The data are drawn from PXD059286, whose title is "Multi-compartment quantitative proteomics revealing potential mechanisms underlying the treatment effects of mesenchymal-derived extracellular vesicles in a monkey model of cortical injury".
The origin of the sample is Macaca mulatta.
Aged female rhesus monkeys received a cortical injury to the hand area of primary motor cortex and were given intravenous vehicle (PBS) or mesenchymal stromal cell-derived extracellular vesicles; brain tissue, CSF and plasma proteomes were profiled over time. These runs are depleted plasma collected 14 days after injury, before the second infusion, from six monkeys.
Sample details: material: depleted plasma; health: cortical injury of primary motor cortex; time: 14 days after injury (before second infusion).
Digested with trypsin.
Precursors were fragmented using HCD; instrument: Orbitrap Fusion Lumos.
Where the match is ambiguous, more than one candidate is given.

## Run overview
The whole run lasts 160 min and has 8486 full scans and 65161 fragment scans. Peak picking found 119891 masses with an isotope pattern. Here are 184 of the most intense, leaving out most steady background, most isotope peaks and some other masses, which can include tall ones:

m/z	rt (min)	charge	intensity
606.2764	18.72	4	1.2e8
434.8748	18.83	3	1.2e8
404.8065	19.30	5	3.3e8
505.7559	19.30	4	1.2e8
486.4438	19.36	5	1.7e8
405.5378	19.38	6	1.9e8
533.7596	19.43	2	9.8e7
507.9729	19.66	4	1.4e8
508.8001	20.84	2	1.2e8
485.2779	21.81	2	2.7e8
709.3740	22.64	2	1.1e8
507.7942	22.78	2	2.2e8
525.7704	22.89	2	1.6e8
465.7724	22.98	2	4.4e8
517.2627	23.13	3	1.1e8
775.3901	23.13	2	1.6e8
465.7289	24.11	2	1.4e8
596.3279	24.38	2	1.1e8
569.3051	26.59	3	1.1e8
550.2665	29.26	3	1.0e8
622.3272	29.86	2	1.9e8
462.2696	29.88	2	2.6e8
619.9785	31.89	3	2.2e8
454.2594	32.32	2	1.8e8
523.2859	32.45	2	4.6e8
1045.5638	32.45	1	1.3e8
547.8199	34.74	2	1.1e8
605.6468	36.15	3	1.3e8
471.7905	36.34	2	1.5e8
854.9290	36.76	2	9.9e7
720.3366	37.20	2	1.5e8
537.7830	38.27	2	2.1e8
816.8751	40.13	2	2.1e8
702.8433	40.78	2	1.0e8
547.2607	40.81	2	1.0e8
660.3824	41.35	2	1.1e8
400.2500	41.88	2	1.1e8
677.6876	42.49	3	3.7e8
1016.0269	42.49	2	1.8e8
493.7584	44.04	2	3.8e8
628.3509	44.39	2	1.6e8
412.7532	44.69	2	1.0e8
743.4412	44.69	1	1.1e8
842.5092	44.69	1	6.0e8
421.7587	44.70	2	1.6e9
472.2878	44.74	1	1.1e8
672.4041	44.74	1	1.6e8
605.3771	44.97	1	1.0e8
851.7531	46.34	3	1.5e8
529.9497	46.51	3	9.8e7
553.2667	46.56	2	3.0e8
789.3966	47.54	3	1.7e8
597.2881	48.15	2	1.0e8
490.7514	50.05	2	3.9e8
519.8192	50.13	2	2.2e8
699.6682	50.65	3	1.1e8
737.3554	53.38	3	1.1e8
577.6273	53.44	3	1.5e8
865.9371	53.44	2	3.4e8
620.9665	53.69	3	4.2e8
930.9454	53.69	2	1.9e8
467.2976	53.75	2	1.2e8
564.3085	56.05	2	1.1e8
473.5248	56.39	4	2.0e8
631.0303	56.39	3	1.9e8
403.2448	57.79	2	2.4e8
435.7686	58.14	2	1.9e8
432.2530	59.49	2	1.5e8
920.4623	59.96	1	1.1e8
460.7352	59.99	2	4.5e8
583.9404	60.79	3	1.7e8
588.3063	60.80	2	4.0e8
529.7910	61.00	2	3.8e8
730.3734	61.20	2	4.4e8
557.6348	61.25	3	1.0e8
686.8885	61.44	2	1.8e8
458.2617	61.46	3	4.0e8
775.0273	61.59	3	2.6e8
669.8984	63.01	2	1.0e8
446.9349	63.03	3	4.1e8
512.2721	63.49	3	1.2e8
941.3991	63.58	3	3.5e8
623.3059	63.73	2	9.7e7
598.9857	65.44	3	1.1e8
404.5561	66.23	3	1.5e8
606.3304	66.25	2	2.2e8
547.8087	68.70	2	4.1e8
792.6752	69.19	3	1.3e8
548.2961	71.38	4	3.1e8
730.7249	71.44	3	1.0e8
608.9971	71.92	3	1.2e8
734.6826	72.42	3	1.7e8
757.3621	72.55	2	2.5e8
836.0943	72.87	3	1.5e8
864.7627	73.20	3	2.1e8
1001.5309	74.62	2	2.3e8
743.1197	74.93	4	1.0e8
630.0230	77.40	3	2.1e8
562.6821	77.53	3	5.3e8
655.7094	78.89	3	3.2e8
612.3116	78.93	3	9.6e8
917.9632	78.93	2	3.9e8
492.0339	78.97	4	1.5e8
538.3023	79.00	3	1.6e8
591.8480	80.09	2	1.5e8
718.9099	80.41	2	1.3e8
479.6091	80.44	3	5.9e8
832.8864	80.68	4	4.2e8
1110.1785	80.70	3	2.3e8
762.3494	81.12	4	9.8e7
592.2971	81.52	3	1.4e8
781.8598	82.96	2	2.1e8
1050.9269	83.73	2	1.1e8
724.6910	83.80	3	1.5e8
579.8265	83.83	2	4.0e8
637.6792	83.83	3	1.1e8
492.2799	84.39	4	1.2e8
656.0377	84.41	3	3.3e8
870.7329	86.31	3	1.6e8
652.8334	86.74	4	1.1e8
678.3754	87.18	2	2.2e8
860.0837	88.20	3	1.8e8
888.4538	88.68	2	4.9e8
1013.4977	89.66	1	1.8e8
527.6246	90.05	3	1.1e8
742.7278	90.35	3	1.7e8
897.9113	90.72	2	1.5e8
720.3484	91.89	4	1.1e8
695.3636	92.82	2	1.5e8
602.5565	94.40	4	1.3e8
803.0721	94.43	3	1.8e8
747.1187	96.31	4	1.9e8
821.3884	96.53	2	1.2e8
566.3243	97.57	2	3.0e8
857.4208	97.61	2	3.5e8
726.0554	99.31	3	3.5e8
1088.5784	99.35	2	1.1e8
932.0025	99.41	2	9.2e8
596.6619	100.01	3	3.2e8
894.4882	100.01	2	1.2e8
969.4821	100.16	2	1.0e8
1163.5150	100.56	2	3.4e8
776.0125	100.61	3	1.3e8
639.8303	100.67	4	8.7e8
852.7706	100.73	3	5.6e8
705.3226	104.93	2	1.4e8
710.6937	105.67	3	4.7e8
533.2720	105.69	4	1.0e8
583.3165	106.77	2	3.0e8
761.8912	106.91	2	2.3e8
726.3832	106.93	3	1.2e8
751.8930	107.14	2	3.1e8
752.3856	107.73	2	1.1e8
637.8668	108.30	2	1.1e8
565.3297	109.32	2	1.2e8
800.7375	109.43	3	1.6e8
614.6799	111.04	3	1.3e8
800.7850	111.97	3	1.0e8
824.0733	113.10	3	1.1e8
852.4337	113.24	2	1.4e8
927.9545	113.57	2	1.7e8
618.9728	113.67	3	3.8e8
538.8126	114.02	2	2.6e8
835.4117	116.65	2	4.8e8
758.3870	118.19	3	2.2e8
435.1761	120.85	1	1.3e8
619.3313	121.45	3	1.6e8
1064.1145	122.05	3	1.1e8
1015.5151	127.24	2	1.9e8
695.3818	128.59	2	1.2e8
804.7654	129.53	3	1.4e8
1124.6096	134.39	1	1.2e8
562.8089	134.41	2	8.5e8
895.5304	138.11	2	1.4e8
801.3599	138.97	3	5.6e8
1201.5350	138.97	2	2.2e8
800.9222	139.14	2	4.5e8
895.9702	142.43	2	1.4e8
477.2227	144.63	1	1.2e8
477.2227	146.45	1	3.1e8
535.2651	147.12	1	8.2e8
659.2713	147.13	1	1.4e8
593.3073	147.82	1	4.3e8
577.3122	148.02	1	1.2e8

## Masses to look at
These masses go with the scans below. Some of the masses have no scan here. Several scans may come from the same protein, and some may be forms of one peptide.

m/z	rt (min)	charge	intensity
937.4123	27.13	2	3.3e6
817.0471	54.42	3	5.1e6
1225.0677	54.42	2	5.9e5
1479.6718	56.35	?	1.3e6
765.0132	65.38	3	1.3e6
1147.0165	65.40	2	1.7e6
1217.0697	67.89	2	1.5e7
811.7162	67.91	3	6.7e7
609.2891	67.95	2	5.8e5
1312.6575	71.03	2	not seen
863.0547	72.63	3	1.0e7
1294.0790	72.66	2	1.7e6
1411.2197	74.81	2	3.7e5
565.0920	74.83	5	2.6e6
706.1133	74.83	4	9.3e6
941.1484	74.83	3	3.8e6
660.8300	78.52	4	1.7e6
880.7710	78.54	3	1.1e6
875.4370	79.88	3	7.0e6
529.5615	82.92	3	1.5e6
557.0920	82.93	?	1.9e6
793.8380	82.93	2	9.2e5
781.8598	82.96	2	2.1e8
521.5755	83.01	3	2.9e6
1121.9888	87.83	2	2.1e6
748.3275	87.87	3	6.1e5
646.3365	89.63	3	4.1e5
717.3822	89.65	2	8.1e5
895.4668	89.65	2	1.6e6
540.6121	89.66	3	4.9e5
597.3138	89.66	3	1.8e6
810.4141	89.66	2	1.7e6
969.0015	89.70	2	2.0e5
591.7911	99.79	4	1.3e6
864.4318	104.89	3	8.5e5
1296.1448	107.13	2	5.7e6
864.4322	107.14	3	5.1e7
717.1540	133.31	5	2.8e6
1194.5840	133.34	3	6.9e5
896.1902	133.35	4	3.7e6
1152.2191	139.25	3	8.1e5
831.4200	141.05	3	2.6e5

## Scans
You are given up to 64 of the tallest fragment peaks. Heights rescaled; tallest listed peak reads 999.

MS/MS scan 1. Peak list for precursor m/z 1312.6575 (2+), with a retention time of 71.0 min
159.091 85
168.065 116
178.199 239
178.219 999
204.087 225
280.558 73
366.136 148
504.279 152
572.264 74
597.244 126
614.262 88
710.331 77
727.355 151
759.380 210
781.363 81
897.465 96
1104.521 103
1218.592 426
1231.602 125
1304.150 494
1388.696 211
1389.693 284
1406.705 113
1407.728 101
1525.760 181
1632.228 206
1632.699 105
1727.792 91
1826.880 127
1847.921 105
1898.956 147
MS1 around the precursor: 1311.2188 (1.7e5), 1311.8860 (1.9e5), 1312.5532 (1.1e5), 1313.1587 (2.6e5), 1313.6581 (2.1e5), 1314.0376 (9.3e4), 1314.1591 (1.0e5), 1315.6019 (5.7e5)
Leading candidate: QYQGHLAVTTHGLPC[Carbamidomethyl]LAW[Oxidation]ASAQAK
Est. probability: 0.40
From: Prothrombin (EGK_06305, G7NDG8), if the peptide is right
Peaks accounted for: 504.279 is y5; 1218.592 is y11; 1388.696 is y13; 1525.760 is y14; 614.262 is b5; 727.355 is b6; 897.465 is b8; 1406.705 is b13; 1847.921 is b17; 1104.521 is b20^2; 759.380 is y7-H2O; 597.244 is b5-NH3; 710.331 is b6-NH3; 781.363 is b7-NH3; 1389.693 is b13-NH3; 1304.150 is prec-NH3^2; 159.091 is immonium W

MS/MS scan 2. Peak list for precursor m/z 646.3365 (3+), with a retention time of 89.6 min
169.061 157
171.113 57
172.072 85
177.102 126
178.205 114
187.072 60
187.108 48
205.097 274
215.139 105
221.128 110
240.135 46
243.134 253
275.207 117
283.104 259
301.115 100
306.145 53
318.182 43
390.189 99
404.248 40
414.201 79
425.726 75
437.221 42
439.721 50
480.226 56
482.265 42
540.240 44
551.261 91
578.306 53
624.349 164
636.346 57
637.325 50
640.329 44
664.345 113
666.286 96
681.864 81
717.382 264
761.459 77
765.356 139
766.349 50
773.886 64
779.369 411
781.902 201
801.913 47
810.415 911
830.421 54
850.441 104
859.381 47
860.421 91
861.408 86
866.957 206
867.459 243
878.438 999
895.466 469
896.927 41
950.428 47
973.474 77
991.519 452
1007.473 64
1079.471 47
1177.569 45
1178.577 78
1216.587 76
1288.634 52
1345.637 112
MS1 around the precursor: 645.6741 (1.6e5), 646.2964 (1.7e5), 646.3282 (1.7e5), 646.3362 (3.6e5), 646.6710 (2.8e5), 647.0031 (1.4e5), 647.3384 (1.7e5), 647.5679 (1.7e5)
Leading candidate: FGLGEADC[Carbamidomethyl]GLRPLFEKK
Est. probability: 0.99
From: Prothrombin (EGK_06305, G7NDG8)
Peaks accounted for: 275.207 is y2; 404.248 is y3; 761.459 is y6; 624.349 is y10^2; 681.864 is y11^2; 717.382 is y12^2; 781.902 is y13^2; 810.415 is y14^2; 866.957 is y15^2; 578.306 is y15^3; 895.466 is y16^2; 205.097 is b2; 318.182 is b3; 177.102 is a2; 640.329 is prec-H2O^3; 867.459 is y15^2 iso1

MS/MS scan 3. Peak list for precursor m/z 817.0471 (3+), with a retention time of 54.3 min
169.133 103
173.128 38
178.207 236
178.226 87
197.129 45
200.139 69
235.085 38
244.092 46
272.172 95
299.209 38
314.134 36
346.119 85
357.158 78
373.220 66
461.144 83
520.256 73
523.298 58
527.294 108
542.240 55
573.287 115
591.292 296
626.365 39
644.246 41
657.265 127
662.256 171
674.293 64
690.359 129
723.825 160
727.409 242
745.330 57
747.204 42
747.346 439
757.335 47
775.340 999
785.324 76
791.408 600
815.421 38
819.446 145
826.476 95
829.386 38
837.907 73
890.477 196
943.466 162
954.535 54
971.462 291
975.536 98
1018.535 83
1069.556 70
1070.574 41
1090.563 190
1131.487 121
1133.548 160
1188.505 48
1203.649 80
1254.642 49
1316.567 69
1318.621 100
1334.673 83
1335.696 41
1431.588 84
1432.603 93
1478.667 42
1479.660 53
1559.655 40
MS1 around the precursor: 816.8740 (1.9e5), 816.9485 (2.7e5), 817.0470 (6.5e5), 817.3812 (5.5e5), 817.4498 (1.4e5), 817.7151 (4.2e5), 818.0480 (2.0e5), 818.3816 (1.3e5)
Leading candidate: REEC[Carbamidomethyl]SIPVC[Carbamidomethyl]GQDQVTVAM[Oxidation]TPR
Est. probability: 0.99
From: Prothrombin (EGK_06305, G7NDG8)
Peaks accounted for: 272.172 is y2; 373.220 is y3; 520.256 is y4; 591.292 is y5; 690.359 is y6; 791.408 is y7; 890.477 is y8; 1018.535 is y9; 1133.548 is y10; 1478.667 is y13; 837.907 is y15^2; 662.256 is b5; 775.340 is b6; 971.462 is b8; 1131.487 is b9; 1188.505 is b10; 1316.567 is b11; 1431.588 is b12; 1559.655 is b13; 527.294 is y5-CH4SO; 573.287 is y5-H2O; 626.365 is y6-CH4SO; 727.409 is y7-CH4SO; 826.476 is y8-CH4SO; 954.535 is y9-CH4SO; 1069.556 is y10-CH4SO; 1254.642 is y12-CH4SO; 829.386 is y15-NH3^2; 644.246 is b5-H2O; 757.335 is b6-H2O; 747.346 is a6; 943.466 is a8; 169.133 is int PV-CO; 197.129 is int PV; 244.092 is int QD; 346.119 is int C[Carbamidomethyl]GQ; 357.158 is int PVC[Carbamidomethyl]; 461.144 is int C[Carbamidomethyl]GQD; 542.240 is int PVC[Carbamidomethyl]GQ; 657.265 is int PVC[Carbamidomethyl]GQD; 1432.603 is b12 iso1; 1479.660 is y13 iso1

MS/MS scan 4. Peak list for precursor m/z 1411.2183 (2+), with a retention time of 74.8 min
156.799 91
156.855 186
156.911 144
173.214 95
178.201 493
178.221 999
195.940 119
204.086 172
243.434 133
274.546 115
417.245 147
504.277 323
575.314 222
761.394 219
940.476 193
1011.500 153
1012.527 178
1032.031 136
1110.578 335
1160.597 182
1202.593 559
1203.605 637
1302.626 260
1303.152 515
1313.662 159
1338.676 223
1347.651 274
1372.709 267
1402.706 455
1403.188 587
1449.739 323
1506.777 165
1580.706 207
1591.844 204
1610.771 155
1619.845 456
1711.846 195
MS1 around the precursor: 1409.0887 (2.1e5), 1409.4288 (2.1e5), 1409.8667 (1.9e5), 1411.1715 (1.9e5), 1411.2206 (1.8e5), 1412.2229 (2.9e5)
Leading candidate: GRQYQGHLAVTTHGLPC[Carbamidomethyl]LAWASAQAK
Est. probability: 0.90
From: Prothrombin (EGK_06305, G7NDG8)
Peaks accounted for: 417.245 is y4; 504.277 is y5; 575.314 is y6; 761.394 is y7; 1202.593 is y11; 1372.709 is y13; 1711.846 is y16; 940.476 is b8; 1011.500 is b9; 1110.578 is b10; 1449.739 is b13; 1506.777 is b14; 1619.845 is b15; 1302.626 is b24^2; 1591.844 is a15; 1402.706 is prec-NH3^2; 1203.605 is y11 iso1

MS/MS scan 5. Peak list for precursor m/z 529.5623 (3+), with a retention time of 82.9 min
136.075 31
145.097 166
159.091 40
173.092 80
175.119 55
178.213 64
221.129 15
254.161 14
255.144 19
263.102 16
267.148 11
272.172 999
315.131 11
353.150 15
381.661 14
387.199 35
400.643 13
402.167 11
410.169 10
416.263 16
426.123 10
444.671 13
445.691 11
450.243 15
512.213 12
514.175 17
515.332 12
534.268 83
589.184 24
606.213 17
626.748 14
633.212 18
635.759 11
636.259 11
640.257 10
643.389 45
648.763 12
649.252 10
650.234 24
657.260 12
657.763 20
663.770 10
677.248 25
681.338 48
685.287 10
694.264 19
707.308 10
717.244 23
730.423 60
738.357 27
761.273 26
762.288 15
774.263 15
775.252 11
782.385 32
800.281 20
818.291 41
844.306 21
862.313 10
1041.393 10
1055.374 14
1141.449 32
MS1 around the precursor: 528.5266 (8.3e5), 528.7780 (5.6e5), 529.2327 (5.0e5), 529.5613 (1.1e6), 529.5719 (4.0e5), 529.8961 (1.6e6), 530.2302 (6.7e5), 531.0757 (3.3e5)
Leading candidate: TATSEYQTFFDPR and an aluminium ion in place of three protons (+23.958 Da), position not fixed by the fragments
Est. probability: 0.90
From: Prothrombin (EGK_06305, G7NDG8)
Peaks accounted for: 175.119 is y1; 272.172 is y2; 387.199 is y3; 534.268 is y4; 681.338 is y5; 782.385 is y6; 173.092 is b2; 514.175 is b5; 254.161 is y2-H2O; 255.144 is y2-NH3; 648.763 is y10-NH3^2; 145.097 is a2; 263.102 is int FD; 410.169 is int FFD; 136.075 is immonium Y

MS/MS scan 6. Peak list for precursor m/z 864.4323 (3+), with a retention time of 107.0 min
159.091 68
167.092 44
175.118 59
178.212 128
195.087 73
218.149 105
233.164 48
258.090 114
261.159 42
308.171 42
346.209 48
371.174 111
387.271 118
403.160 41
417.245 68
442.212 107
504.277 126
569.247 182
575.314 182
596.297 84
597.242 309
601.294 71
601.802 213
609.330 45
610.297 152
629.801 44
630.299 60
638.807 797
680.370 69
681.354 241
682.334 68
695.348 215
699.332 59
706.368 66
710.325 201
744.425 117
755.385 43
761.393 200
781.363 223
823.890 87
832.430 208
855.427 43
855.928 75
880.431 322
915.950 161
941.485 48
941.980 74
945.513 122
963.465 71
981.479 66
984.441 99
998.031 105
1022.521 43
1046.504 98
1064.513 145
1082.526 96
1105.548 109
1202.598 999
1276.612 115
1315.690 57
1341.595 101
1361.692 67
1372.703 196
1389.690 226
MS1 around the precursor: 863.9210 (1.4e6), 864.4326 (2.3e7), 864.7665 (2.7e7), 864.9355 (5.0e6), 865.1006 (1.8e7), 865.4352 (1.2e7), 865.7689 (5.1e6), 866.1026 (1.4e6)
Against scan 4, this peptide measures about 230.15 Da lighter. The peaks in common include that scan's y4, y5, y6, y7, y11 and y13. Shifted by that mass: scan 4's b8 to 710.325 (b6 here), b9 to 781.363 (b7 here), b10 to 880.431 (b8 here), b14 to 1276.612 (b12 here), b15 to 1389.690 (b13 here).
Leading candidate: [Gln->pyro-Glu]-QYQGHLAVTTHGLPC[Carbamidomethyl]LAWASAQAK
Est. probability: 0.99
From: Prothrombin (EGK_06305, G7NDG8)
Peaks accounted for: 218.149 is y2; 346.209 is y3; 417.245 is y4; 504.277 is y5; 575.314 is y6; 761.393 is y7; 832.430 is y8; 945.513 is y9; 1105.548 is y10; 1202.598 is y11; 601.802 is y11^2; 1315.690 is y12; 1372.703 is y13; 755.385 is y14^2; 941.485 is y18^2; 998.031 is y19^2; 403.160 is b3; 597.242 is b5; 710.325 is b6; 781.363 is b7; 880.431 is b8; 981.479 is b9; 1082.526 is b10; 610.297 is b11^2; 1276.612 is b12; 638.807 is b12^2; 1389.690 is b13; 695.348 is b13^2; 823.890 is b15^2; 915.950 is b17^2; 963.465 is b9-H2O; 1064.513 is b10-H2O; 601.294 is b11-H2O^2; 629.801 is b12-H2O^2; 630.299 is b12-NH3^2; 569.247 is a5; 682.334 is a6; 1361.692 is a13; 167.092 is int GH-CO; 195.087 is int GH; 258.090 is int PC[Carbamidomethyl]; 308.171 is int GHL; 371.174 is int LPC[Carbamidomethyl]; 442.212 is int PC[Carbamidomethyl]LA; 699.332 is int PC[Carbamidomethyl]LAWA; 159.091 is immonium W; 941.980 is y18^2 iso1

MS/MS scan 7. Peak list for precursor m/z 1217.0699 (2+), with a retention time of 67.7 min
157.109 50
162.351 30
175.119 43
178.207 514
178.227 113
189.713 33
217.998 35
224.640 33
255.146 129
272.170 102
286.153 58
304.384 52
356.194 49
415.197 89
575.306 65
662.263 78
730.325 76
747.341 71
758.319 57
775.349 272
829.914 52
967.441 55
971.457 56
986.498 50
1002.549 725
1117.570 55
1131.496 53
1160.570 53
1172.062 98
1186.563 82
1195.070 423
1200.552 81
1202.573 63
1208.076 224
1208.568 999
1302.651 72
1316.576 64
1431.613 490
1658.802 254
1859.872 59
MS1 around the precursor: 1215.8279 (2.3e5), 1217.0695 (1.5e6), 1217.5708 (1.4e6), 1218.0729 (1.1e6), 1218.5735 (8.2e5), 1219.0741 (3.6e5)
Compared with scan 3, the neutral mass is about 15.99 Da lighter. The peaks in common include that scan's b5, b6, b8, b9, b11, b12 and y2. Shifted by that mass, divided by the ion's charge: that scan's y5 to 575.306, y9 to 1002.549, y10 to 1117.570, y15^2 to 829.914.
Leading candidate: REEC[Carbamidomethyl]SIPVC[Carbamidomethyl]GQDQVTVAMTPR
Est. probability: 0.99
From: Prothrombin (EGK_06305, G7NDG8)
Peaks accounted for: 175.119 is y1; 272.170 is y2; 575.306 is y5; 1002.549 is y9; 1117.570 is y10; 1302.651 is y12; 1658.802 is y15; 829.914 is y15^2; 286.153 is b2; 415.197 is b3; 662.263 is b5; 775.349 is b6; 971.457 is b8; 1131.496 is b9; 1316.576 is b11; 1431.613 is b12; 157.109 is y1-H2O; 255.146 is y2-NH3; 356.194 is y3-NH3; 758.319 is b6-NH3; 1208.076 is prec-H2O^2; 1208.568 is prec-NH3^2

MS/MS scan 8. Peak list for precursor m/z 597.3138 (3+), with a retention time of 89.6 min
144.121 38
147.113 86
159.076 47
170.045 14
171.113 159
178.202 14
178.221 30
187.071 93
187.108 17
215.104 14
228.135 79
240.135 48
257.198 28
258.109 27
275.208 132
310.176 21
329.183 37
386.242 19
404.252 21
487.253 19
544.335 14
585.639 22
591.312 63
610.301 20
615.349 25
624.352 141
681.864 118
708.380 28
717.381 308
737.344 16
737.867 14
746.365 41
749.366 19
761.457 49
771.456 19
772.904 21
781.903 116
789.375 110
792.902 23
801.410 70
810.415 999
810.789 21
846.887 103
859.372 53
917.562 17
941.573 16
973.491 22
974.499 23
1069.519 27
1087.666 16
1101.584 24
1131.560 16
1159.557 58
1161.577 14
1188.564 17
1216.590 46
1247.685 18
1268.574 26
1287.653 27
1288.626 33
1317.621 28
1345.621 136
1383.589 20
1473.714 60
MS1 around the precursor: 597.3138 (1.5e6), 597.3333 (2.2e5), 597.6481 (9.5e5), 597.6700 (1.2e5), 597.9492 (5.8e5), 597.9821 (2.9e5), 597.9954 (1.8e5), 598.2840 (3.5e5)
Relative to scan 2, this peptide measures about 147.07 Da lighter. The two peak together, so the shorter may have broken off the longer in the ion source. The peaks in common include scan 2's y2, y3, y6, y10^2, y11^2, y12^2, y13^2 and y14^2. Moved by the same mass: that scan's b3 to 171.113 (b2 here).
Leading candidate: GLGEADC[Carbamidomethyl]GLRPLFEKK
Est. probability: 0.99
From: Prothrombin (EGK_06305, G7NDG8)
Peaks accounted for: 147.113 is y1; 275.208 is y2; 404.252 is y3; 761.457 is y6; 917.562 is y7; 1087.666 is y9; 544.335 is y9^2; 1247.685 is y10; 624.352 is y10^2; 681.864 is y11^2; 717.381 is y12^2; 781.903 is y13^2; 810.415 is y14^2; 171.113 is b2; 228.135 is b3; 257.198 is y2-H2O; 386.242 is y3-H2O; 615.349 is y10-H2O^2; 708.380 is y12-H2O^2; 772.904 is y13-H2O^2; 801.410 is y14-H2O^2; 749.366 is b14-H2O^2; 591.312 is prec-H2O^3; 159.076 is int GE-CO; 187.071 is int GE; 258.109 is int GEA; 487.253 is int PLFE

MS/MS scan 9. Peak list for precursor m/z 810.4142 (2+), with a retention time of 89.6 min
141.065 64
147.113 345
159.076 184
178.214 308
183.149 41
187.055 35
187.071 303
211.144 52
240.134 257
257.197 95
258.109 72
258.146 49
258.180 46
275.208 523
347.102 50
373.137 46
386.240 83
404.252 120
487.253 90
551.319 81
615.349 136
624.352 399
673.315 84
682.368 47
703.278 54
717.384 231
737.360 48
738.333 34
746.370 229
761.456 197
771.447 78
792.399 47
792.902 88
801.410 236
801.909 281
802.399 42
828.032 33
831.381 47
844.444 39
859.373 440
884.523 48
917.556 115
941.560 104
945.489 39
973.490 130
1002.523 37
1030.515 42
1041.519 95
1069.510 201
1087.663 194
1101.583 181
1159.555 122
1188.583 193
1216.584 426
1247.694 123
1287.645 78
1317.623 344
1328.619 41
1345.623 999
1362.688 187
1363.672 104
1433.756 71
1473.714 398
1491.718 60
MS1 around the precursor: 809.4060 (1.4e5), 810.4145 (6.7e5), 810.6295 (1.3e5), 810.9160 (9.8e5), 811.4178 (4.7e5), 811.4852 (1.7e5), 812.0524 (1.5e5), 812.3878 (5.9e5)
Compared with scan 8, this peptide measures about 170.11 Da lighter. The two peak together, so the shorter may have broken off the longer in the ion source. Recurring here: that scan's y2, y3, y6, y7, y9, y10, y10^2 and y12^2.
Leading candidate: GEADC[Carbamidomethyl]GLRPLFEKK
Est. probability: 0.99
From: Prothrombin (EGK_06305, G7NDG8)
Peaks accounted for: 147.113 is y1; 275.208 is y2; 404.252 is y3; 551.319 is y4; 761.456 is y6; 917.556 is y7; 1087.663 is y9; 1247.694 is y10; 624.352 is y10^2; 1433.756 is y12; 717.384 is y12^2; 187.071 is b2; 258.109 is b3; 373.137 is b4; 703.278 is b7; 859.373 is b8; 1069.510 is b10; 1216.584 is b11; 1345.623 is b12; 673.315 is b12^2; 1473.714 is b13; 737.360 is b13^2; 257.197 is y2-H2O; 258.180 is y2-NH3; 386.240 is y3-H2O; 615.349 is y10-H2O^2; 159.076 is a2; 831.381 is a8; 1041.519 is a10; 1188.583 is a11; 1317.623 is a12; 801.410 is prec-H2O^2; 183.149 is int PL-CO; 211.144 is int PL; 240.134 is int EK-H2O; 258.146 is int EK; 347.102 is int ADC[Carbamidomethyl]; 487.253 is int PLFE; 801.909 is prec-H2O^2 iso1

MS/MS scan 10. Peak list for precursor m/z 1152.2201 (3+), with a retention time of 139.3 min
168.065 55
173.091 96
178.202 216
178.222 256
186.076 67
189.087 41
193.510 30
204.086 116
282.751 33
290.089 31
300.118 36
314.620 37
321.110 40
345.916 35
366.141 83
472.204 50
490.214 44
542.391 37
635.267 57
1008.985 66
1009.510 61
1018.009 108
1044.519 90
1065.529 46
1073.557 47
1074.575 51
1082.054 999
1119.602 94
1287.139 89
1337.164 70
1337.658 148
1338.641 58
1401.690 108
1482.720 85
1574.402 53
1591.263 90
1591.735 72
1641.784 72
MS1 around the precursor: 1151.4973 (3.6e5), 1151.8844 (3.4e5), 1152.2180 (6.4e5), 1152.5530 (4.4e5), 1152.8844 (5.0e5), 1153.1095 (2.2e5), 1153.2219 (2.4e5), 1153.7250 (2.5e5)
Leading candidate: TATSEYQTFFDPRTFGLGEADC[Carbamidomethyl]GLRPLFEK isolated at M+1
Est. probability: 0.60
From: Prothrombin (EGK_06305, G7NDG8), if the peptide is right
Peaks accounted for: 1119.602 is y9; 1082.054 is y19^2; 1337.164 is y23^2; 1482.720 is y25^2; 173.091 is b2; 490.214 is b5; 472.204 is b5-H2O; 635.267 is b6-H2O; 189.087 is int TS; 1337.658 is y23^2 iso1

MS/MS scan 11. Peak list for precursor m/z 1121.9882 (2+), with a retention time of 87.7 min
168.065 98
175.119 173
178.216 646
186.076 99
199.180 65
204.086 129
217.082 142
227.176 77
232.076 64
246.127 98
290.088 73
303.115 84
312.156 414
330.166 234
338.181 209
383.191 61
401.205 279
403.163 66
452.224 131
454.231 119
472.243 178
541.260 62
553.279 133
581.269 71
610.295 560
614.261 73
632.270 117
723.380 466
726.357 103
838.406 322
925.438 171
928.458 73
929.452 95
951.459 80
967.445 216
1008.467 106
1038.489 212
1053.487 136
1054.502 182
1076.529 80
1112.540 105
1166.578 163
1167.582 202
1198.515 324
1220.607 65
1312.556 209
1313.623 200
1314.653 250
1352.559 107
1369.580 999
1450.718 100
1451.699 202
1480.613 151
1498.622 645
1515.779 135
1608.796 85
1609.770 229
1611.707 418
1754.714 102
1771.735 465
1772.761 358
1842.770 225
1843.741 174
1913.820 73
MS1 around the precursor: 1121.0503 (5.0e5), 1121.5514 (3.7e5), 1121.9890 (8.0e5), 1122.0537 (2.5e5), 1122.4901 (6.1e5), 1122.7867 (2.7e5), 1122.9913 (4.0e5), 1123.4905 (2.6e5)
Leading candidate: DTLAAC[Carbamidomethyl]LEGNC[Carbamidomethyl]AEDLGTNYR
Est. probability: 0.99
From: Prothrombin (EGK_06305, G7NDG8)
Peaks accounted for: 175.119 is y1; 338.181 is y2; 452.224 is y3; 553.279 is y4; 610.295 is y5; 723.380 is y6; 838.406 is y7; 967.445 is y8; 1038.489 is y9; 1198.515 is y10; 1312.556 is y11; 1369.580 is y12; 1498.622 is y13; 1611.707 is y14; 1771.735 is y15; 1842.770 is y16; 1913.820 is y17; 217.082 is b2; 330.166 is b3; 401.205 is b4; 472.243 is b5; 632.270 is b6; 1352.559 is y12-NH3; 1480.613 is y13-H2O; 1754.714 is y15-NH3; 312.156 is b3-H2O; 383.191 is b4-H2O; 454.231 is b5-H2O; 614.261 is b6-H2O; 232.076 is int AC[Carbamidomethyl]; 303.115 is int AAC[Carbamidomethyl]; 403.163 is int C[Carbamidomethyl]LE
Likely interfering peptide: LIDQYGTHFLQSGSLGGEYR, 2+, precursor 1121.05. Ions: 227.176 is b2; 581.269 is y5; 925.438 is y9; 928.458 is b8; 1166.578 is y11

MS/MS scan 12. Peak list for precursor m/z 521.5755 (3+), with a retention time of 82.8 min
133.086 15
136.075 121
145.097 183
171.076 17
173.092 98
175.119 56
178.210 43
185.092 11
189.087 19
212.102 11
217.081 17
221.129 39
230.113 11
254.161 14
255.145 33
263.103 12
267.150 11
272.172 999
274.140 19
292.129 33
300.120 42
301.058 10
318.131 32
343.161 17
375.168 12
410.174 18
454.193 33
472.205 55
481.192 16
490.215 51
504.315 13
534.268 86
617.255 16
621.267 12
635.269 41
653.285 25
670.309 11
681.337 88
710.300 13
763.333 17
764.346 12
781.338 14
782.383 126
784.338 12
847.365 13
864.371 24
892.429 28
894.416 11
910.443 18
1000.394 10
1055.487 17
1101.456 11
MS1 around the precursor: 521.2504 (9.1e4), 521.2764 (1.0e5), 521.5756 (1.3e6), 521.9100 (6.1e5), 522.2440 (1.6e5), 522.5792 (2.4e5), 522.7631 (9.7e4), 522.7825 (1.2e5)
Relative to scan 5, the neutral mass is about 23.96 Da lighter. Recurring here: that scan's b2, y1, y2, y4, y5 and y6. Shifted by that mass: that scan's b5 to 490.215.
Leading candidate: TATSEYQTFFDPR
Est. probability: 0.99
From: Prothrombin (EGK_06305, G7NDG8)
Peaks accounted for: 175.119 is y1; 272.172 is y2; 534.268 is y4; 681.337 is y5; 782.383 is y6; 910.443 is y7; 173.092 is b2; 274.140 is b3; 490.215 is b5; 653.285 is b6; 781.338 is b7; 254.161 is y2-H2O; 255.145 is y2-NH3; 892.429 is y7-H2O; 1055.487 is y8-H2O; 343.161 is b4-H2O; 472.205 is b5-H2O; 635.269 is b6-H2O; 763.333 is b7-H2O; 864.371 is b8-H2O; 145.097 is a2; 171.076 is int TS-H2O; 189.087 is int TS; 212.102 is int QT-H2O; 217.081 is int SE; 230.113 is int QT; 263.103 is int FD; 292.129 is int YQ; 300.120 is int TSE-H2O; 318.131 is int TSE; 410.174 is int FFD; 481.192 is int TSEY; 136.075 is immonium Y

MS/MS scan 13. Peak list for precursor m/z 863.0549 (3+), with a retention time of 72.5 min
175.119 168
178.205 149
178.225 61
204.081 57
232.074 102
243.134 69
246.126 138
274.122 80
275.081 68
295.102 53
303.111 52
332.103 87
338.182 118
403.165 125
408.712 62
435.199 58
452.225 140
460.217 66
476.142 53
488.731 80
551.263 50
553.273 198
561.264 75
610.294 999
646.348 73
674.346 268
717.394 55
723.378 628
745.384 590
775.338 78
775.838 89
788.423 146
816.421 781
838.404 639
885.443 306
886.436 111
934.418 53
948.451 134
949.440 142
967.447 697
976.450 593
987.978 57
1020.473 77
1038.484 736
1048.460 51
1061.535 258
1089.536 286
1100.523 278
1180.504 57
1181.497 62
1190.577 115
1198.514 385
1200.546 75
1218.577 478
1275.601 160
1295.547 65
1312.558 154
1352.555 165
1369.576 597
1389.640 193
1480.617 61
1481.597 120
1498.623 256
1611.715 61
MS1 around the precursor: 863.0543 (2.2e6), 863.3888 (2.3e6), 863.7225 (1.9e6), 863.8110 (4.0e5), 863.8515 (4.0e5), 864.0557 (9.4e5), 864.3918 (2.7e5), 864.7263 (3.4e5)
Relative to scan 11, the neutral mass is about 344.18 Da heavier. Recurring here: scan 11's y7, y8, y9, y10, y11, y12, y13 and y14. Moved by the same mass: scan 11's b2 to 561.264 (b5 here), b3 to 674.346 (b6 here), b4 to 745.384 (b7 here), b5 to 816.421 (b8 here), b6 to 976.450 (b9 here).
Leading candidate: TSRDTLAAC[Carbamidomethyl]LEGNC[Carbamidomethyl]AEDLGTNYR
Est. probability: 0.99
From: Prothrombin (EGK_06305, G7NDG8)
Peaks accounted for: 175.119 is y1; 338.182 is y2; 452.225 is y3; 553.273 is y4; 610.294 is y5; 723.378 is y6; 838.404 is y7; 967.447 is y8; 1038.484 is y9; 1198.514 is y10; 1312.558 is y11; 1369.576 is y12; 1498.623 is y13; 1611.715 is y14; 460.217 is b4; 561.264 is b5; 674.346 is b6; 745.384 is b7; 816.421 is b8; 408.712 is b8^2; 976.450 is b9; 488.731 is b9^2; 1089.536 is b10; 1218.577 is b11; 1275.601 is b12; 1389.640 is b13; 775.338 is b14^2; 435.199 is y3-NH3; 949.440 is y8-H2O; 1020.473 is y9-H2O; 1180.504 is y10-H2O; 1181.497 is y10-NH3; 1352.555 is y12-NH3; 1480.617 is y13-H2O; 1481.597 is y13-NH3; 646.348 is a6; 788.423 is a8; 948.451 is a9; 1061.535 is a10; 1190.577 is a11; 204.081 is int AC[Carbamidomethyl]-CO; 232.074 is int AC[Carbamidomethyl]; 243.134 is int LE; 246.126 is int C[Carbamidomethyl]L-CO; 274.122 is int C[Carbamidomethyl]L; 275.081 is int NC[Carbamidomethyl]; 303.111 is int AAC[Carbamidomethyl]; 332.103 is int GNC[Carbamidomethyl]; 403.165 is int C[Carbamidomethyl]LE; 476.142 is int C[Carbamidomethyl]AED; 775.838 is b14^2 iso1

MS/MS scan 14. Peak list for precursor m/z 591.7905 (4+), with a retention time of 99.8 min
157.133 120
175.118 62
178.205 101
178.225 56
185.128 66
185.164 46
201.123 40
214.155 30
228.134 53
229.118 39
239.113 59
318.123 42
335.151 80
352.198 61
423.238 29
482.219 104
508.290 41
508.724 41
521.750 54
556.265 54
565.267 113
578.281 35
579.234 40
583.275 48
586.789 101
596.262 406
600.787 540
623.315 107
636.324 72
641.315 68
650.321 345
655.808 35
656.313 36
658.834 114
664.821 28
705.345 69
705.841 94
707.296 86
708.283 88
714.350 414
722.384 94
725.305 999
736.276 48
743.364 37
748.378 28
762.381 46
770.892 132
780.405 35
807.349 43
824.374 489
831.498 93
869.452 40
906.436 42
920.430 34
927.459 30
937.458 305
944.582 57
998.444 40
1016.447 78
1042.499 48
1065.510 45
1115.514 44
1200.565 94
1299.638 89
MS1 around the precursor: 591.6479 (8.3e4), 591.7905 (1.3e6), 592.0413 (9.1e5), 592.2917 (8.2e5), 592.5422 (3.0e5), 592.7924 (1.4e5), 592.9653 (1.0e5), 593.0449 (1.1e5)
Leading candidate: ALSKHQDFDSAVQLVENFC[Carbamidomethyl]R
Est. probability: 0.99
From: Prothrombin (EGK_06305, G7NDG8)
Peaks accounted for: 175.118 is y1; 335.151 is y2; 482.219 is y3; 596.262 is y4; 725.305 is y5; 824.374 is y6; 937.458 is y7; 1065.510 is y8; 185.128 is b2; 780.405 is b7; 1042.499 is b9; 521.750 is b9^2; 565.267 is b10^2; 1200.565 is b11; 600.787 is b11^2; 1299.638 is b12; 650.321 is b12^2; 714.350 is b13^2; 770.892 is b14^2; 318.123 is y2-NH3; 579.234 is y4-NH3; 707.296 is y5-H2O; 708.283 is y5-NH3; 807.349 is y6-NH3; 920.430 is y7-NH3; 556.265 is b10-H2O^2; 641.315 is b12-H2O^2; 705.345 is b13-H2O^2; 705.841 is b13-NH3^2; 157.133 is a2; 201.123 is int LS; 228.134 is int VQ; 229.118 is int VE

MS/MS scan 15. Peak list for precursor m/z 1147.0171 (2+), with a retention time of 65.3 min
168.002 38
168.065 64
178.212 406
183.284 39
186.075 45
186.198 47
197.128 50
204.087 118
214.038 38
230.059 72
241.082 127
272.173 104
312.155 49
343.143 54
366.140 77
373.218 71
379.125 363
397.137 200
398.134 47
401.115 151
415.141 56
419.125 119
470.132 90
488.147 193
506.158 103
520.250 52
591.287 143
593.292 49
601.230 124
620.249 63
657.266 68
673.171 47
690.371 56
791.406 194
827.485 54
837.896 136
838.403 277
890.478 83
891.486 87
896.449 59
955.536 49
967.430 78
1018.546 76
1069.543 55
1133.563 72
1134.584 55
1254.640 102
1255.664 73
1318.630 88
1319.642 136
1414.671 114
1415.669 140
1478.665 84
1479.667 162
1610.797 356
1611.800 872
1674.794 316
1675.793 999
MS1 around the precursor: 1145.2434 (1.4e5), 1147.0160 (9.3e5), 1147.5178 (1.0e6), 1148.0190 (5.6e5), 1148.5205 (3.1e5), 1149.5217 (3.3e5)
Compared with scan 3, the neutral mass is about 156.10 Da lighter. Recurring here: that scan's y5, y6, y7, y8, y9, y10, y13 and y15^2. Shifted by that mass: that scan's b5 to 506.158 (b4 here).
Leading candidate: EEC[Carbamidomethyl]SIPVC[Carbamidomethyl]GQDQVTVAM[Oxidation]TPR
Est. probability: 0.99
From: Prothrombin (EGK_06305, G7NDG8)
Peaks accounted for: 272.173 is y2; 373.218 is y3; 520.250 is y4; 591.287 is y5; 690.371 is y6; 791.406 is y7; 890.478 is y8; 1018.546 is y9; 1133.563 is y10; 1318.630 is y12; 1478.665 is y13; 1674.794 is y15; 837.896 is y15^2; 419.125 is b3; 506.158 is b4; 1254.640 is y12-CH4SO; 1414.671 is y13-CH4SO; 1610.797 is y15-CH4SO; 241.082 is b2-H2O; 401.115 is b3-H2O; 488.147 is b4-H2O; 601.230 is b5-H2O; 657.266 is int PVC[Carbamidomethyl]GQD; 891.486 is y8 iso1; 1319.642 is y12 iso1; 1415.669 is y13-CH4SO iso1

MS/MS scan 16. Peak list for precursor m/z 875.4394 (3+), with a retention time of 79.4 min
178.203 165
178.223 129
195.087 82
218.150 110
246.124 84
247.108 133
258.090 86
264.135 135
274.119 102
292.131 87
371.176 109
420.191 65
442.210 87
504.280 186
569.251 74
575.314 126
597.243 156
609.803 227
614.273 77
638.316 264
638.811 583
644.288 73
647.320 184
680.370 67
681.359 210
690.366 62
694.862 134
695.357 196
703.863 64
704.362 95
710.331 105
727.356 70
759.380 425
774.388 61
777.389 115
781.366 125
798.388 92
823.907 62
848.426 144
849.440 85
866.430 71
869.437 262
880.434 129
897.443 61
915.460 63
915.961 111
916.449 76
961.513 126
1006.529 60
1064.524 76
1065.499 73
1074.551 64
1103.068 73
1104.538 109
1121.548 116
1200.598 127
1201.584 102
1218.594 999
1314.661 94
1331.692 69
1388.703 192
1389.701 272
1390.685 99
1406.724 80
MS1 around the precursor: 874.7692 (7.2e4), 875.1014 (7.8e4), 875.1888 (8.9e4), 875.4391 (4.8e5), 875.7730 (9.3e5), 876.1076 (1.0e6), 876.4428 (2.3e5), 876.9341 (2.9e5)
Relative to scan 6, this peptide measures about 33.02 Da heavier. Shared peaks include scan 6's y2, y5 and y6.
Leading candidate: QYQGHLAVTTHGLPC[Carbamidomethyl]LAW[Oxidation]ASAQAK
Est. probability: 0.90
From: Prothrombin (EGK_06305, G7NDG8)
Peaks accounted for: 218.150 is y2; 504.280 is y5; 575.314 is y6; 777.389 is y7; 848.426 is y8; 961.513 is y9; 1121.548 is y10; 1218.594 is y11; 609.803 is y11^2; 1331.692 is y12; 1388.703 is y13; 694.862 is y13^2; 1074.551 is y20^2; 1103.068 is y21^2; 292.131 is b2; 420.191 is b3; 614.273 is b5; 727.356 is b6; 798.388 is b7; 647.320 is b12^2; 1406.724 is b13; 703.863 is b13^2; 1104.538 is b20^2; 759.380 is y7-H2O; 1200.598 is y11-H2O; 1201.584 is y11-NH3; 1314.661 is y12-NH3; 274.119 is b2-H2O; 597.243 is b5-NH3; 710.331 is b6-NH3; 781.366 is b7-NH3; 880.434 is b8-NH3; 638.316 is b12-H2O^2; 638.811 is b12-NH3^2; 1389.701 is b13-NH3; 695.357 is b13-NH3^2; 915.460 is b17-H2O^2; 915.961 is b17-NH3^2; 264.135 is a2; 869.437 is prec-H2O^3; 195.087 is int GH; 258.090 is int PC[Carbamidomethyl]; 371.176 is int LPC[Carbamidomethyl]; 442.210 is int PC[Carbamidomethyl]LA; 644.288 is int PC[Carbamidomethyl]LAW[Oxidation]; 704.362 is b13^2 iso1

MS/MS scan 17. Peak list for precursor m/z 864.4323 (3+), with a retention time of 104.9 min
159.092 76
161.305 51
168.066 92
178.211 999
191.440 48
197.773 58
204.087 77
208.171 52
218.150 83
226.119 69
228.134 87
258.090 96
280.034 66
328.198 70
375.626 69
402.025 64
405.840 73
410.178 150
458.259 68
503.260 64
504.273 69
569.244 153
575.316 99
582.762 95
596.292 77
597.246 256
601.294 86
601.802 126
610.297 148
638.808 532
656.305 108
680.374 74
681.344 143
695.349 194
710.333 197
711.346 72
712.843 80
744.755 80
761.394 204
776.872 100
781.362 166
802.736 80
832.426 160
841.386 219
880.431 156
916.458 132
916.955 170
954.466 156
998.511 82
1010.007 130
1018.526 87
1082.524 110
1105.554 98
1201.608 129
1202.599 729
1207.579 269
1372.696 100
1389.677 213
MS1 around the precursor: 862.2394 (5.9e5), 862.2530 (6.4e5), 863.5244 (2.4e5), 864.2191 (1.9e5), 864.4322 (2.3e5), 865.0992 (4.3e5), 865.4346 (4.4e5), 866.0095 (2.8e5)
The same precursor as scan 6, but 2 min earlier. Shared peaks include scan 6's y5, y6, y7, y8, y10, y11, y11^2 and y13.
Leading candidate: [Gln->pyro-Glu]-QYQGHLAVTTHGLPC[Carbamidomethyl]LAWASAQAK
Est. probability: 0.99
From: Prothrombin (EGK_06305, G7NDG8)
Peaks accounted for: 218.150 is y2; 504.273 is y5; 575.316 is y6; 761.394 is y7; 832.426 is y8; 1105.554 is y10; 1202.599 is y11; 601.802 is y11^2; 1372.696 is y13; 597.246 is b5; 710.333 is b6; 781.362 is b7; 880.431 is b8; 1082.524 is b10; 610.297 is b11^2; 638.808 is b12^2; 1389.677 is b13; 695.349 is b13^2; 328.198 is y3-H2O; 601.294 is b11-H2O^2; 569.244 is a5; 258.090 is int PC[Carbamidomethyl]; 159.092 is immonium W

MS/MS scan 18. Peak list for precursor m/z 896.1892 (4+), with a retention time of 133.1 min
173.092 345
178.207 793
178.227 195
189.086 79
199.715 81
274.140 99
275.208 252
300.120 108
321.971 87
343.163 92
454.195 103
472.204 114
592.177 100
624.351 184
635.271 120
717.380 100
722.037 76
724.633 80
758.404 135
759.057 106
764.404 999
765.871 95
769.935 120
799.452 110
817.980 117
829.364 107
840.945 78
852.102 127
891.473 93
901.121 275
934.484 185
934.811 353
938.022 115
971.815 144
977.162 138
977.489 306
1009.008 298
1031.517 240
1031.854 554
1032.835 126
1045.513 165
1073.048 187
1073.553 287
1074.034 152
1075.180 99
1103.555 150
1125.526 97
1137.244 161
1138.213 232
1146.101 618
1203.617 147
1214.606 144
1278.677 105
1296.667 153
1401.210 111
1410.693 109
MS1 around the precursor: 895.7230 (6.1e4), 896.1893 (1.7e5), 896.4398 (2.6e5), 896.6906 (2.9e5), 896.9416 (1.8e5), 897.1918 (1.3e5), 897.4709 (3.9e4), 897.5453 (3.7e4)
Compared with scan 2, this peptide measures about 1644.74 Da heavier. Recurring here: that scan's y2, y10^2 and y12^2.
Leading candidate: TATSEYQTFFDPRTFGLGEADC[Carbamidomethyl]GLRPLFEKK
Est. probability: 0.90
From: Prothrombin (EGK_06305, G7NDG8)
Peaks accounted for: 275.208 is y2; 624.351 is y10^2; 717.380 is y12^2; 1146.101 is y20^2; 764.404 is y20^3; 1203.617 is y21^2; 1401.210 is y24^2; 934.484 is y24^3; 977.162 is y25^3; 1031.517 is y26^3; 1103.555 is y28^3; 173.092 is b2; 274.140 is b3; 343.163 is b4-H2O; 472.204 is b5-H2O; 635.271 is b6-H2O; 934.811 is y24^3 iso1; 977.489 is y25^3 iso1; 1031.854 is y26^3 iso1

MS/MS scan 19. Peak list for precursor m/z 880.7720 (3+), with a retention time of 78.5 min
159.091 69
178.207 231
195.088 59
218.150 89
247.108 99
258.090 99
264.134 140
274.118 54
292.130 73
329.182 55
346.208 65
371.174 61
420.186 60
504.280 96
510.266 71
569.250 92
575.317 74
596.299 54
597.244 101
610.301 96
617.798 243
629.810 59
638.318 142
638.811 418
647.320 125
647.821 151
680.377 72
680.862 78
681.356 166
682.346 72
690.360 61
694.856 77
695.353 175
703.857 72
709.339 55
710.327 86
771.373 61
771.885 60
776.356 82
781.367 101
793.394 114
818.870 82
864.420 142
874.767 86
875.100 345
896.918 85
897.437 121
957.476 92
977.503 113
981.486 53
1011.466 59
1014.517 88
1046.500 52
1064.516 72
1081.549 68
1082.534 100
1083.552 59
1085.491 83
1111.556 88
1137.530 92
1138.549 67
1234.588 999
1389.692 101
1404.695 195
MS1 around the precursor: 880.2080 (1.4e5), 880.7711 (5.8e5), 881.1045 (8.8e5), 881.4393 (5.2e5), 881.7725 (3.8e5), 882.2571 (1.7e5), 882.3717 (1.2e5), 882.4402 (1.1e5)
Relative to scan 16, the neutral mass is about 16.00 Da heavier. Shared peaks include that scan's b2, b3, b12^2, b13^2, y2, y5 and y6. Shifted by that mass: that scan's y7 to 793.394, y8 to 864.420, y9 to 977.503, y10 to 1137.530, y11 to 1234.588.
Leading candidate: QYQGHLAVTTHGLPC[Carbamidomethyl]LAW[Dioxidation]ASAQAK
Est. probability: 0.90
From: Prothrombin (EGK_06305, G7NDG8)
Peaks accounted for: 218.150 is y2; 346.208 is y3; 504.280 is y5; 575.317 is y6; 793.394 is y7; 864.420 is y8; 977.503 is y9; 1137.530 is y10; 1234.588 is y11; 617.798 is y11^2; 1404.695 is y13; 771.373 is y14^2; 957.476 is y18^2; 1082.534 is y20^2; 292.130 is b2; 420.186 is b3; 647.320 is b12^2; 703.857 is b13^2; 329.182 is y3-NH3; 776.356 is y7-NH3; 274.118 is b2-H2O; 597.244 is b5-NH3; 709.339 is b6-H2O; 710.327 is b6-NH3; 781.367 is b7-NH3; 981.486 is b9-NH3; 1081.549 is b10-H2O; 610.301 is b11-NH3^2; 638.318 is b12-H2O^2; 638.811 is b12-NH3^2; 1389.692 is b13-NH3; 694.856 is b13-H2O^2; 695.353 is b13-NH3^2; 264.134 is a2; 874.767 is prec-H2O^3; 875.100 is prec-NH3^3; 195.088 is int GH; 258.090 is int PC[Carbamidomethyl]; 371.174 is int LPC[Carbamidomethyl]; 159.091 is immonium W; 647.821 is b12^2 iso1

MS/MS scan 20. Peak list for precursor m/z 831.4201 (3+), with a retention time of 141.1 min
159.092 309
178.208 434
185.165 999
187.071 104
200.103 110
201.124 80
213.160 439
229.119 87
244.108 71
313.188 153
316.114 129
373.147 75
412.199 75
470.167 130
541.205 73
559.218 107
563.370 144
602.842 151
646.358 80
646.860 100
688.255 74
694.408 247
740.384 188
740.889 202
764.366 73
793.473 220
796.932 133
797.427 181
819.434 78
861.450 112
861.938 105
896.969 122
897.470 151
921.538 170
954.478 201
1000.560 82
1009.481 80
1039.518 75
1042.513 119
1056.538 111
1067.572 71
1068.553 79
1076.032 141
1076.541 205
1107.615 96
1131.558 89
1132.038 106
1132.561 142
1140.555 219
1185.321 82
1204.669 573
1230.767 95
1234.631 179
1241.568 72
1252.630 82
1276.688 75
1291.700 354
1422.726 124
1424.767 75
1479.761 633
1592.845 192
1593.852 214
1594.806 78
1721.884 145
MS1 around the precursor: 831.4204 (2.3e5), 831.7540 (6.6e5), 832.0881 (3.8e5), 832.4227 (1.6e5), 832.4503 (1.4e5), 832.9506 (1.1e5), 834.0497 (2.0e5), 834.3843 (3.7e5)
Leading candidate: IVEGWDAEIGMSPWQVMLFRK
Est. probability: 0.99
From: Prothrombin (EGK_06305, G7NDG8)
Peaks accounted for: 563.370 is y4; 694.408 is y5; 793.473 is y6; 921.538 is y7; 1107.615 is y8; 1204.669 is y9; 602.842 is y9^2; 1291.700 is y10; 646.358 is y10^2; 1422.726 is y11; 1479.761 is y12; 740.384 is y12^2; 1592.845 is y13; 796.932 is y13^2; 1721.884 is y14; 861.450 is y14^2; 896.969 is y15^2; 954.478 is y16^2; 1076.032 is y18^2; 1140.555 is y19^2; 213.160 is b2; 1131.558 is y19-H2O^2; 1132.038 is y19-NH3^2; 185.165 is a2; 187.071 is int EG; 201.124 is int VE-CO; 229.119 is int VE; 244.108 is int GW; 316.114 is int DAE; 412.199 is int PWQ; 159.092 is immonium W; 646.860 is y10^2 iso1; 740.889 is y12^2 iso1; 797.427 is y13^2 iso1; 897.470 is y15^2 iso1; 1076.541 is y18^2 iso1; 1593.852 is y13 iso1

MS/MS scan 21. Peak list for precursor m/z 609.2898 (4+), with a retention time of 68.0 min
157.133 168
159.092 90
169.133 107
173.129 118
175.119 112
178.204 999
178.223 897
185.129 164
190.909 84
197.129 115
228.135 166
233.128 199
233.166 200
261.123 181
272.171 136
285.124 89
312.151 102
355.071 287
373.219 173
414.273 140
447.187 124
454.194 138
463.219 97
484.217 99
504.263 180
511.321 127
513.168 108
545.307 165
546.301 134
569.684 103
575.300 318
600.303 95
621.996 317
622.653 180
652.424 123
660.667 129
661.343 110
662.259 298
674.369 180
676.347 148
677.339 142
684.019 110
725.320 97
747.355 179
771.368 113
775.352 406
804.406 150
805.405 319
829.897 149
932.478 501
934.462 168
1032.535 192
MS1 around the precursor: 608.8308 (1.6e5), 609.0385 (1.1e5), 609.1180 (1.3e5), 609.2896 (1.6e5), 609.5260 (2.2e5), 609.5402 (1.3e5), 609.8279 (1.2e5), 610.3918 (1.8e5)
Leading candidate: REEC[Carbamidomethyl]SIPVC[Carbamidomethyl]GQDQVTVAMTPR isolated at M+1
Est. probability: 0.90
From: Prothrombin (EGK_06305, G7NDG8)
Peaks accounted for: 175.119 is y1; 272.171 is y2; 373.219 is y3; 504.263 is y4; 575.300 is y5; 674.369 is y6; 829.897 is y15^2; 662.259 is b5; 775.352 is b6

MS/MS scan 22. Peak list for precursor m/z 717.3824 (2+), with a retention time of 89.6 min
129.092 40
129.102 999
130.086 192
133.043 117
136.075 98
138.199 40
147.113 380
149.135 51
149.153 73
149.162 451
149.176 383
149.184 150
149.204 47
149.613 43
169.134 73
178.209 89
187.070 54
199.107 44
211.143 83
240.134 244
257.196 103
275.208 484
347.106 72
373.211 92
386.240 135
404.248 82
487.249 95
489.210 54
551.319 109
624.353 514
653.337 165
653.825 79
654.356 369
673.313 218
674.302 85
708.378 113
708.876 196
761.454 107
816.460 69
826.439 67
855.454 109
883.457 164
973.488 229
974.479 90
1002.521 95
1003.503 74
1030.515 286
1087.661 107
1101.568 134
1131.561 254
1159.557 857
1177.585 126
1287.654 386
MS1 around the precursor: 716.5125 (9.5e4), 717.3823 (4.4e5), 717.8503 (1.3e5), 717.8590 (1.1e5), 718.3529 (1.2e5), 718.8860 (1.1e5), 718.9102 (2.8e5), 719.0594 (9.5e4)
Relative to scan 9, the neutral mass is about 186.06 Da lighter. The two peak together, so the shorter may have broken off the longer in the ion source. The peaks in common include scan 9's y1, y2, y3, y4, y6, y9 and y10^2. Shifted by that mass: that scan's b4 to 187.070 (b2 here), b8 to 673.313 (b6 here), b10 to 883.457 (b8 here), b11 to 1030.515 (b9 here), b12 to 1159.557 (b10 here).
Leading candidate: ADC[Carbamidomethyl]GLRPLFEKK
Est. probability: 0.99
From: Prothrombin (EGK_06305, G7NDG8)
Peaks accounted for: 147.113 is y1; 275.208 is y2; 404.248 is y3; 551.319 is y4; 761.454 is y6; 1087.661 is y9; 624.353 is y10^2; 187.070 is b2; 347.106 is b3; 673.313 is b6; 883.457 is b8; 1030.515 is b9; 1159.557 is b10; 1287.654 is b11; 129.102 is y1-H2O; 130.086 is y1-NH3; 257.196 is y2-H2O; 386.240 is y3-H2O; 855.454 is a8; 1002.521 is a9; 1131.561 is a10; 708.378 is prec-H2O^2; 708.876 is prec-NH3^2; 211.143 is int PL; 133.043 is immonium C(cam)

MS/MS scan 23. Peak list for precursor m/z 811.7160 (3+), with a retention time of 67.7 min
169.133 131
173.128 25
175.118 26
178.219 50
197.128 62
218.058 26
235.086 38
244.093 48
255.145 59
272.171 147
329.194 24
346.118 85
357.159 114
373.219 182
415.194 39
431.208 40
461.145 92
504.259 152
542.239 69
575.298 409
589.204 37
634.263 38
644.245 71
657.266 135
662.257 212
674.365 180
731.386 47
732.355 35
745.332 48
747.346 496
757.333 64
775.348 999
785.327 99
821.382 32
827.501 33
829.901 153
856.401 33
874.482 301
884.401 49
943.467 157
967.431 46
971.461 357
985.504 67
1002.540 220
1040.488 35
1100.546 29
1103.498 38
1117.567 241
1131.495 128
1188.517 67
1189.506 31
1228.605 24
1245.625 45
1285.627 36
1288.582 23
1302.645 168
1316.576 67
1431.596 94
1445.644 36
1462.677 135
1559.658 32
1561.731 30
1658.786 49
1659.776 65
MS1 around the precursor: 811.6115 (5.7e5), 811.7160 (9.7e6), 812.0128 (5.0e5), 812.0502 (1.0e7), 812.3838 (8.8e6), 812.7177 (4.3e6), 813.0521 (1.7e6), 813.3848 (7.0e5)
The same neutral mass as scan 7, in a different charge state and at about the same time. Shared peaks include that scan's y1, y2, y5, y9, y10, y12, y15 and y15^2.
Leading candidate: REEC[Carbamidomethyl]SIPVC[Carbamidomethyl]GQDQVTVAMTPR
Est. probability: 0.99
From: Prothrombin (EGK_06305, G7NDG8)
Peaks accounted for: 175.118 is y1; 272.171 is y2; 373.219 is y3; 504.259 is y4; 575.298 is y5; 674.365 is y6; 874.482 is y8; 1002.540 is y9; 1117.567 is y10; 1245.625 is y11; 1302.645 is y12; 1462.677 is y13; 1561.731 is y14; 1658.786 is y15; 829.901 is y15^2; 415.194 is b3; 662.257 is b5; 775.348 is b6; 971.461 is b8; 1131.495 is b9; 1188.517 is b10; 1316.576 is b11; 1431.596 is b12; 1559.658 is b13; 255.145 is y2-NH3; 985.504 is y9-NH3; 1100.546 is y10-NH3; 1228.605 is y11-NH3; 1285.627 is y12-NH3; 1445.644 is y13-NH3; 821.382 is y15-NH3^2; 644.245 is b5-H2O; 757.333 is b6-H2O; 634.263 is a5; 747.346 is a6; 943.467 is a8; 1103.498 is a9; 1288.582 is a11; 169.133 is int PV-CO; 197.128 is int PV; 218.058 is int C[Carbamidomethyl]G; 244.093 is int QD; 346.118 is int C[Carbamidomethyl]GQ; 357.159 is int PVC[Carbamidomethyl]; 461.145 is int C[Carbamidomethyl]GQD; 542.239 is int PVC[Carbamidomethyl]GQ; 657.266 is int PVC[Carbamidomethyl]GQD; 1659.776 is y15 iso1

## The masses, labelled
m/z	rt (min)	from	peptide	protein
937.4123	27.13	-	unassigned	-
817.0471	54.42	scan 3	REEC[Carbamidomethyl]SIPVC[Carbamidomethyl]GQDQVTVAM[Oxidation]TPR	Prothrombin (G7NDG8)
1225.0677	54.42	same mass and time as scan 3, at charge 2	REEC[Carbamidomethyl]SIPVC[Carbamidomethyl]GQDQVTVAM[Oxidation]TPR	Prothrombin (G7NDG8)
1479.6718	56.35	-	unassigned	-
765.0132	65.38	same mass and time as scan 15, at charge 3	EEC[Carbamidomethyl]SIPVC[Carbamidomethyl]GQDQVTVAM[Oxidation]TPR	Prothrombin (G7NDG8)
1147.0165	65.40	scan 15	EEC[Carbamidomethyl]SIPVC[Carbamidomethyl]GQDQVTVAM[Oxidation]TPR	Prothrombin (G7NDG8)
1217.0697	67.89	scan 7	REEC[Carbamidomethyl]SIPVC[Carbamidomethyl]GQDQVTVAMTPR	Prothrombin (G7NDG8)
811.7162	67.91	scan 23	REEC[Carbamidomethyl]SIPVC[Carbamidomethyl]GQDQVTVAMTPR	Prothrombin (G7NDG8)
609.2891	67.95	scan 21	REEC[Carbamidomethyl]SIPVC[Carbamidomethyl]GQDQVTVAMTPR isolated at M+1	Prothrombin (G7NDG8)
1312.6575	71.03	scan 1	QYQGHLAVTTHGLPC[Carbamidomethyl]LAW[Oxidation]ASAQAK (only a guess)	Prothrombin (G7NDG8), if the peptide is right
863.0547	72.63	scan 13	TSRDTLAAC[Carbamidomethyl]LEGNC[Carbamidomethyl]AEDLGTNYR	Prothrombin (G7NDG8)
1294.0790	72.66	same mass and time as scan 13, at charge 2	TSRDTLAAC[Carbamidomethyl]LEGNC[Carbamidomethyl]AEDLGTNYR	Prothrombin (G7NDG8)
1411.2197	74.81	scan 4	GRQYQGHLAVTTHGLPC[Carbamidomethyl]LAWASAQAK	Prothrombin (G7NDG8)
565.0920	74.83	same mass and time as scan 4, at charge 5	GRQYQGHLAVTTHGLPC[Carbamidomethyl]LAWASAQAK	Prothrombin (G7NDG8)
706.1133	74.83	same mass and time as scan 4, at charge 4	GRQYQGHLAVTTHGLPC[Carbamidomethyl]LAWASAQAK	Prothrombin (G7NDG8)
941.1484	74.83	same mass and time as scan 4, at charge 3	GRQYQGHLAVTTHGLPC[Carbamidomethyl]LAWASAQAK	Prothrombin (G7NDG8)
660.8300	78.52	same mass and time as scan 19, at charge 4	QYQGHLAVTTHGLPC[Carbamidomethyl]LAW[Dioxidation]ASAQAK	Prothrombin (G7NDG8)
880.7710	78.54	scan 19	QYQGHLAVTTHGLPC[Carbamidomethyl]LAW[Dioxidation]ASAQAK	Prothrombin (G7NDG8)
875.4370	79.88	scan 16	QYQGHLAVTTHGLPC[Carbamidomethyl]LAW[Oxidation]ASAQAK	Prothrombin (G7NDG8)
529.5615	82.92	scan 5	TATSEYQTFFDPR + an aluminium ion in place of three protons (+23.958 Da) (site open)	Prothrombin (G7NDG8)
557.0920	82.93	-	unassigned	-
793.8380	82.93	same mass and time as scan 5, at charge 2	TATSEYQTFFDPR and an aluminium ion in place of three protons (+23.958 Da), position not fixed by the fragments	Prothrombin (G7NDG8)
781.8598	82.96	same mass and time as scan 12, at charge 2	TATSEYQTFFDPR	Prothrombin (G7NDG8)
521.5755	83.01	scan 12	TATSEYQTFFDPR	Prothrombin (G7NDG8)
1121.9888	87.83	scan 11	DTLAAC[Carbamidomethyl]LEGNC[Carbamidomethyl]AEDLGTNYR	Prothrombin (G7NDG8)
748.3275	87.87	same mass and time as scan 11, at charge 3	DTLAAC[Carbamidomethyl]LEGNC[Carbamidomethyl]AEDLGTNYR	Prothrombin (G7NDG8)
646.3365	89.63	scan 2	FGLGEADC[Carbamidomethyl]GLRPLFEKK	Prothrombin (G7NDG8)
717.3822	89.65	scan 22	ADC[Carbamidomethyl]GLRPLFEKK	Prothrombin (G7NDG8)
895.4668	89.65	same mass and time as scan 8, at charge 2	GLGEADC[Carbamidomethyl]GLRPLFEKK	Prothrombin (G7NDG8)
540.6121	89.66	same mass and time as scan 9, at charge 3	GEADC[Carbamidomethyl]GLRPLFEKK	Prothrombin (G7NDG8)
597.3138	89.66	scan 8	GLGEADC[Carbamidomethyl]GLRPLFEKK	Prothrombin (G7NDG8)
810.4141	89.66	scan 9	GEADC[Carbamidomethyl]GLRPLFEKK	Prothrombin (G7NDG8)
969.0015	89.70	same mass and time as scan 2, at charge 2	FGLGEADC[Carbamidomethyl]GLRPLFEKK	Prothrombin (G7NDG8)
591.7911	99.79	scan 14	ALSKHQDFDSAVQLVENFC[Carbamidomethyl]R	Prothrombin (G7NDG8)
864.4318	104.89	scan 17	[Gln->pyro-Glu]-QYQGHLAVTTHGLPC[Carbamidomethyl]LAWASAQAK	Prothrombin (G7NDG8)
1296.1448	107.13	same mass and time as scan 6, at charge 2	[Gln->pyro-Glu]-QYQGHLAVTTHGLPC[Carbamidomethyl]LAWASAQAK	Prothrombin (G7NDG8)
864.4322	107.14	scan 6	[Gln->pyro-Glu]-QYQGHLAVTTHGLPC[Carbamidomethyl]LAWASAQAK	Prothrombin (G7NDG8)
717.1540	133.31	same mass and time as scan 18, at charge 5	TATSEYQTFFDPRTFGLGEADC[Carbamidomethyl]GLRPLFEKK	Prothrombin (G7NDG8)
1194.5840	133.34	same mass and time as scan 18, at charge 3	TATSEYQTFFDPRTFGLGEADC[Carbamidomethyl]GLRPLFEKK	Prothrombin (G7NDG8)
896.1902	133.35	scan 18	TATSEYQTFFDPRTFGLGEADC[Carbamidomethyl]GLRPLFEKK	Prothrombin (G7NDG8)
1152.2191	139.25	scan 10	TATSEYQTFFDPRTFGLGEADC[Carbamidomethyl]GLRPLFEK isolated at M+1 (uncertain)	Prothrombin (G7NDG8), if the peptide is right
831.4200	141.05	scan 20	IVEGWDAEIGMSPWQVMLFRK	Prothrombin (G7NDG8)

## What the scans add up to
- Scans 2, 3, 4, 5, 6, 7, 8, 9, 11, 12, 13, 14, 15, 16, 17, 18, 19, 20, 21, 22 and 23: 14 peptides of Prothrombin (EGK_06305, G7NDG8). These scans cover residues 96-118, 179-199, 216-261, 313-343 and 362-382 of its 620 residues. Scans 1 and 10 may belong here too.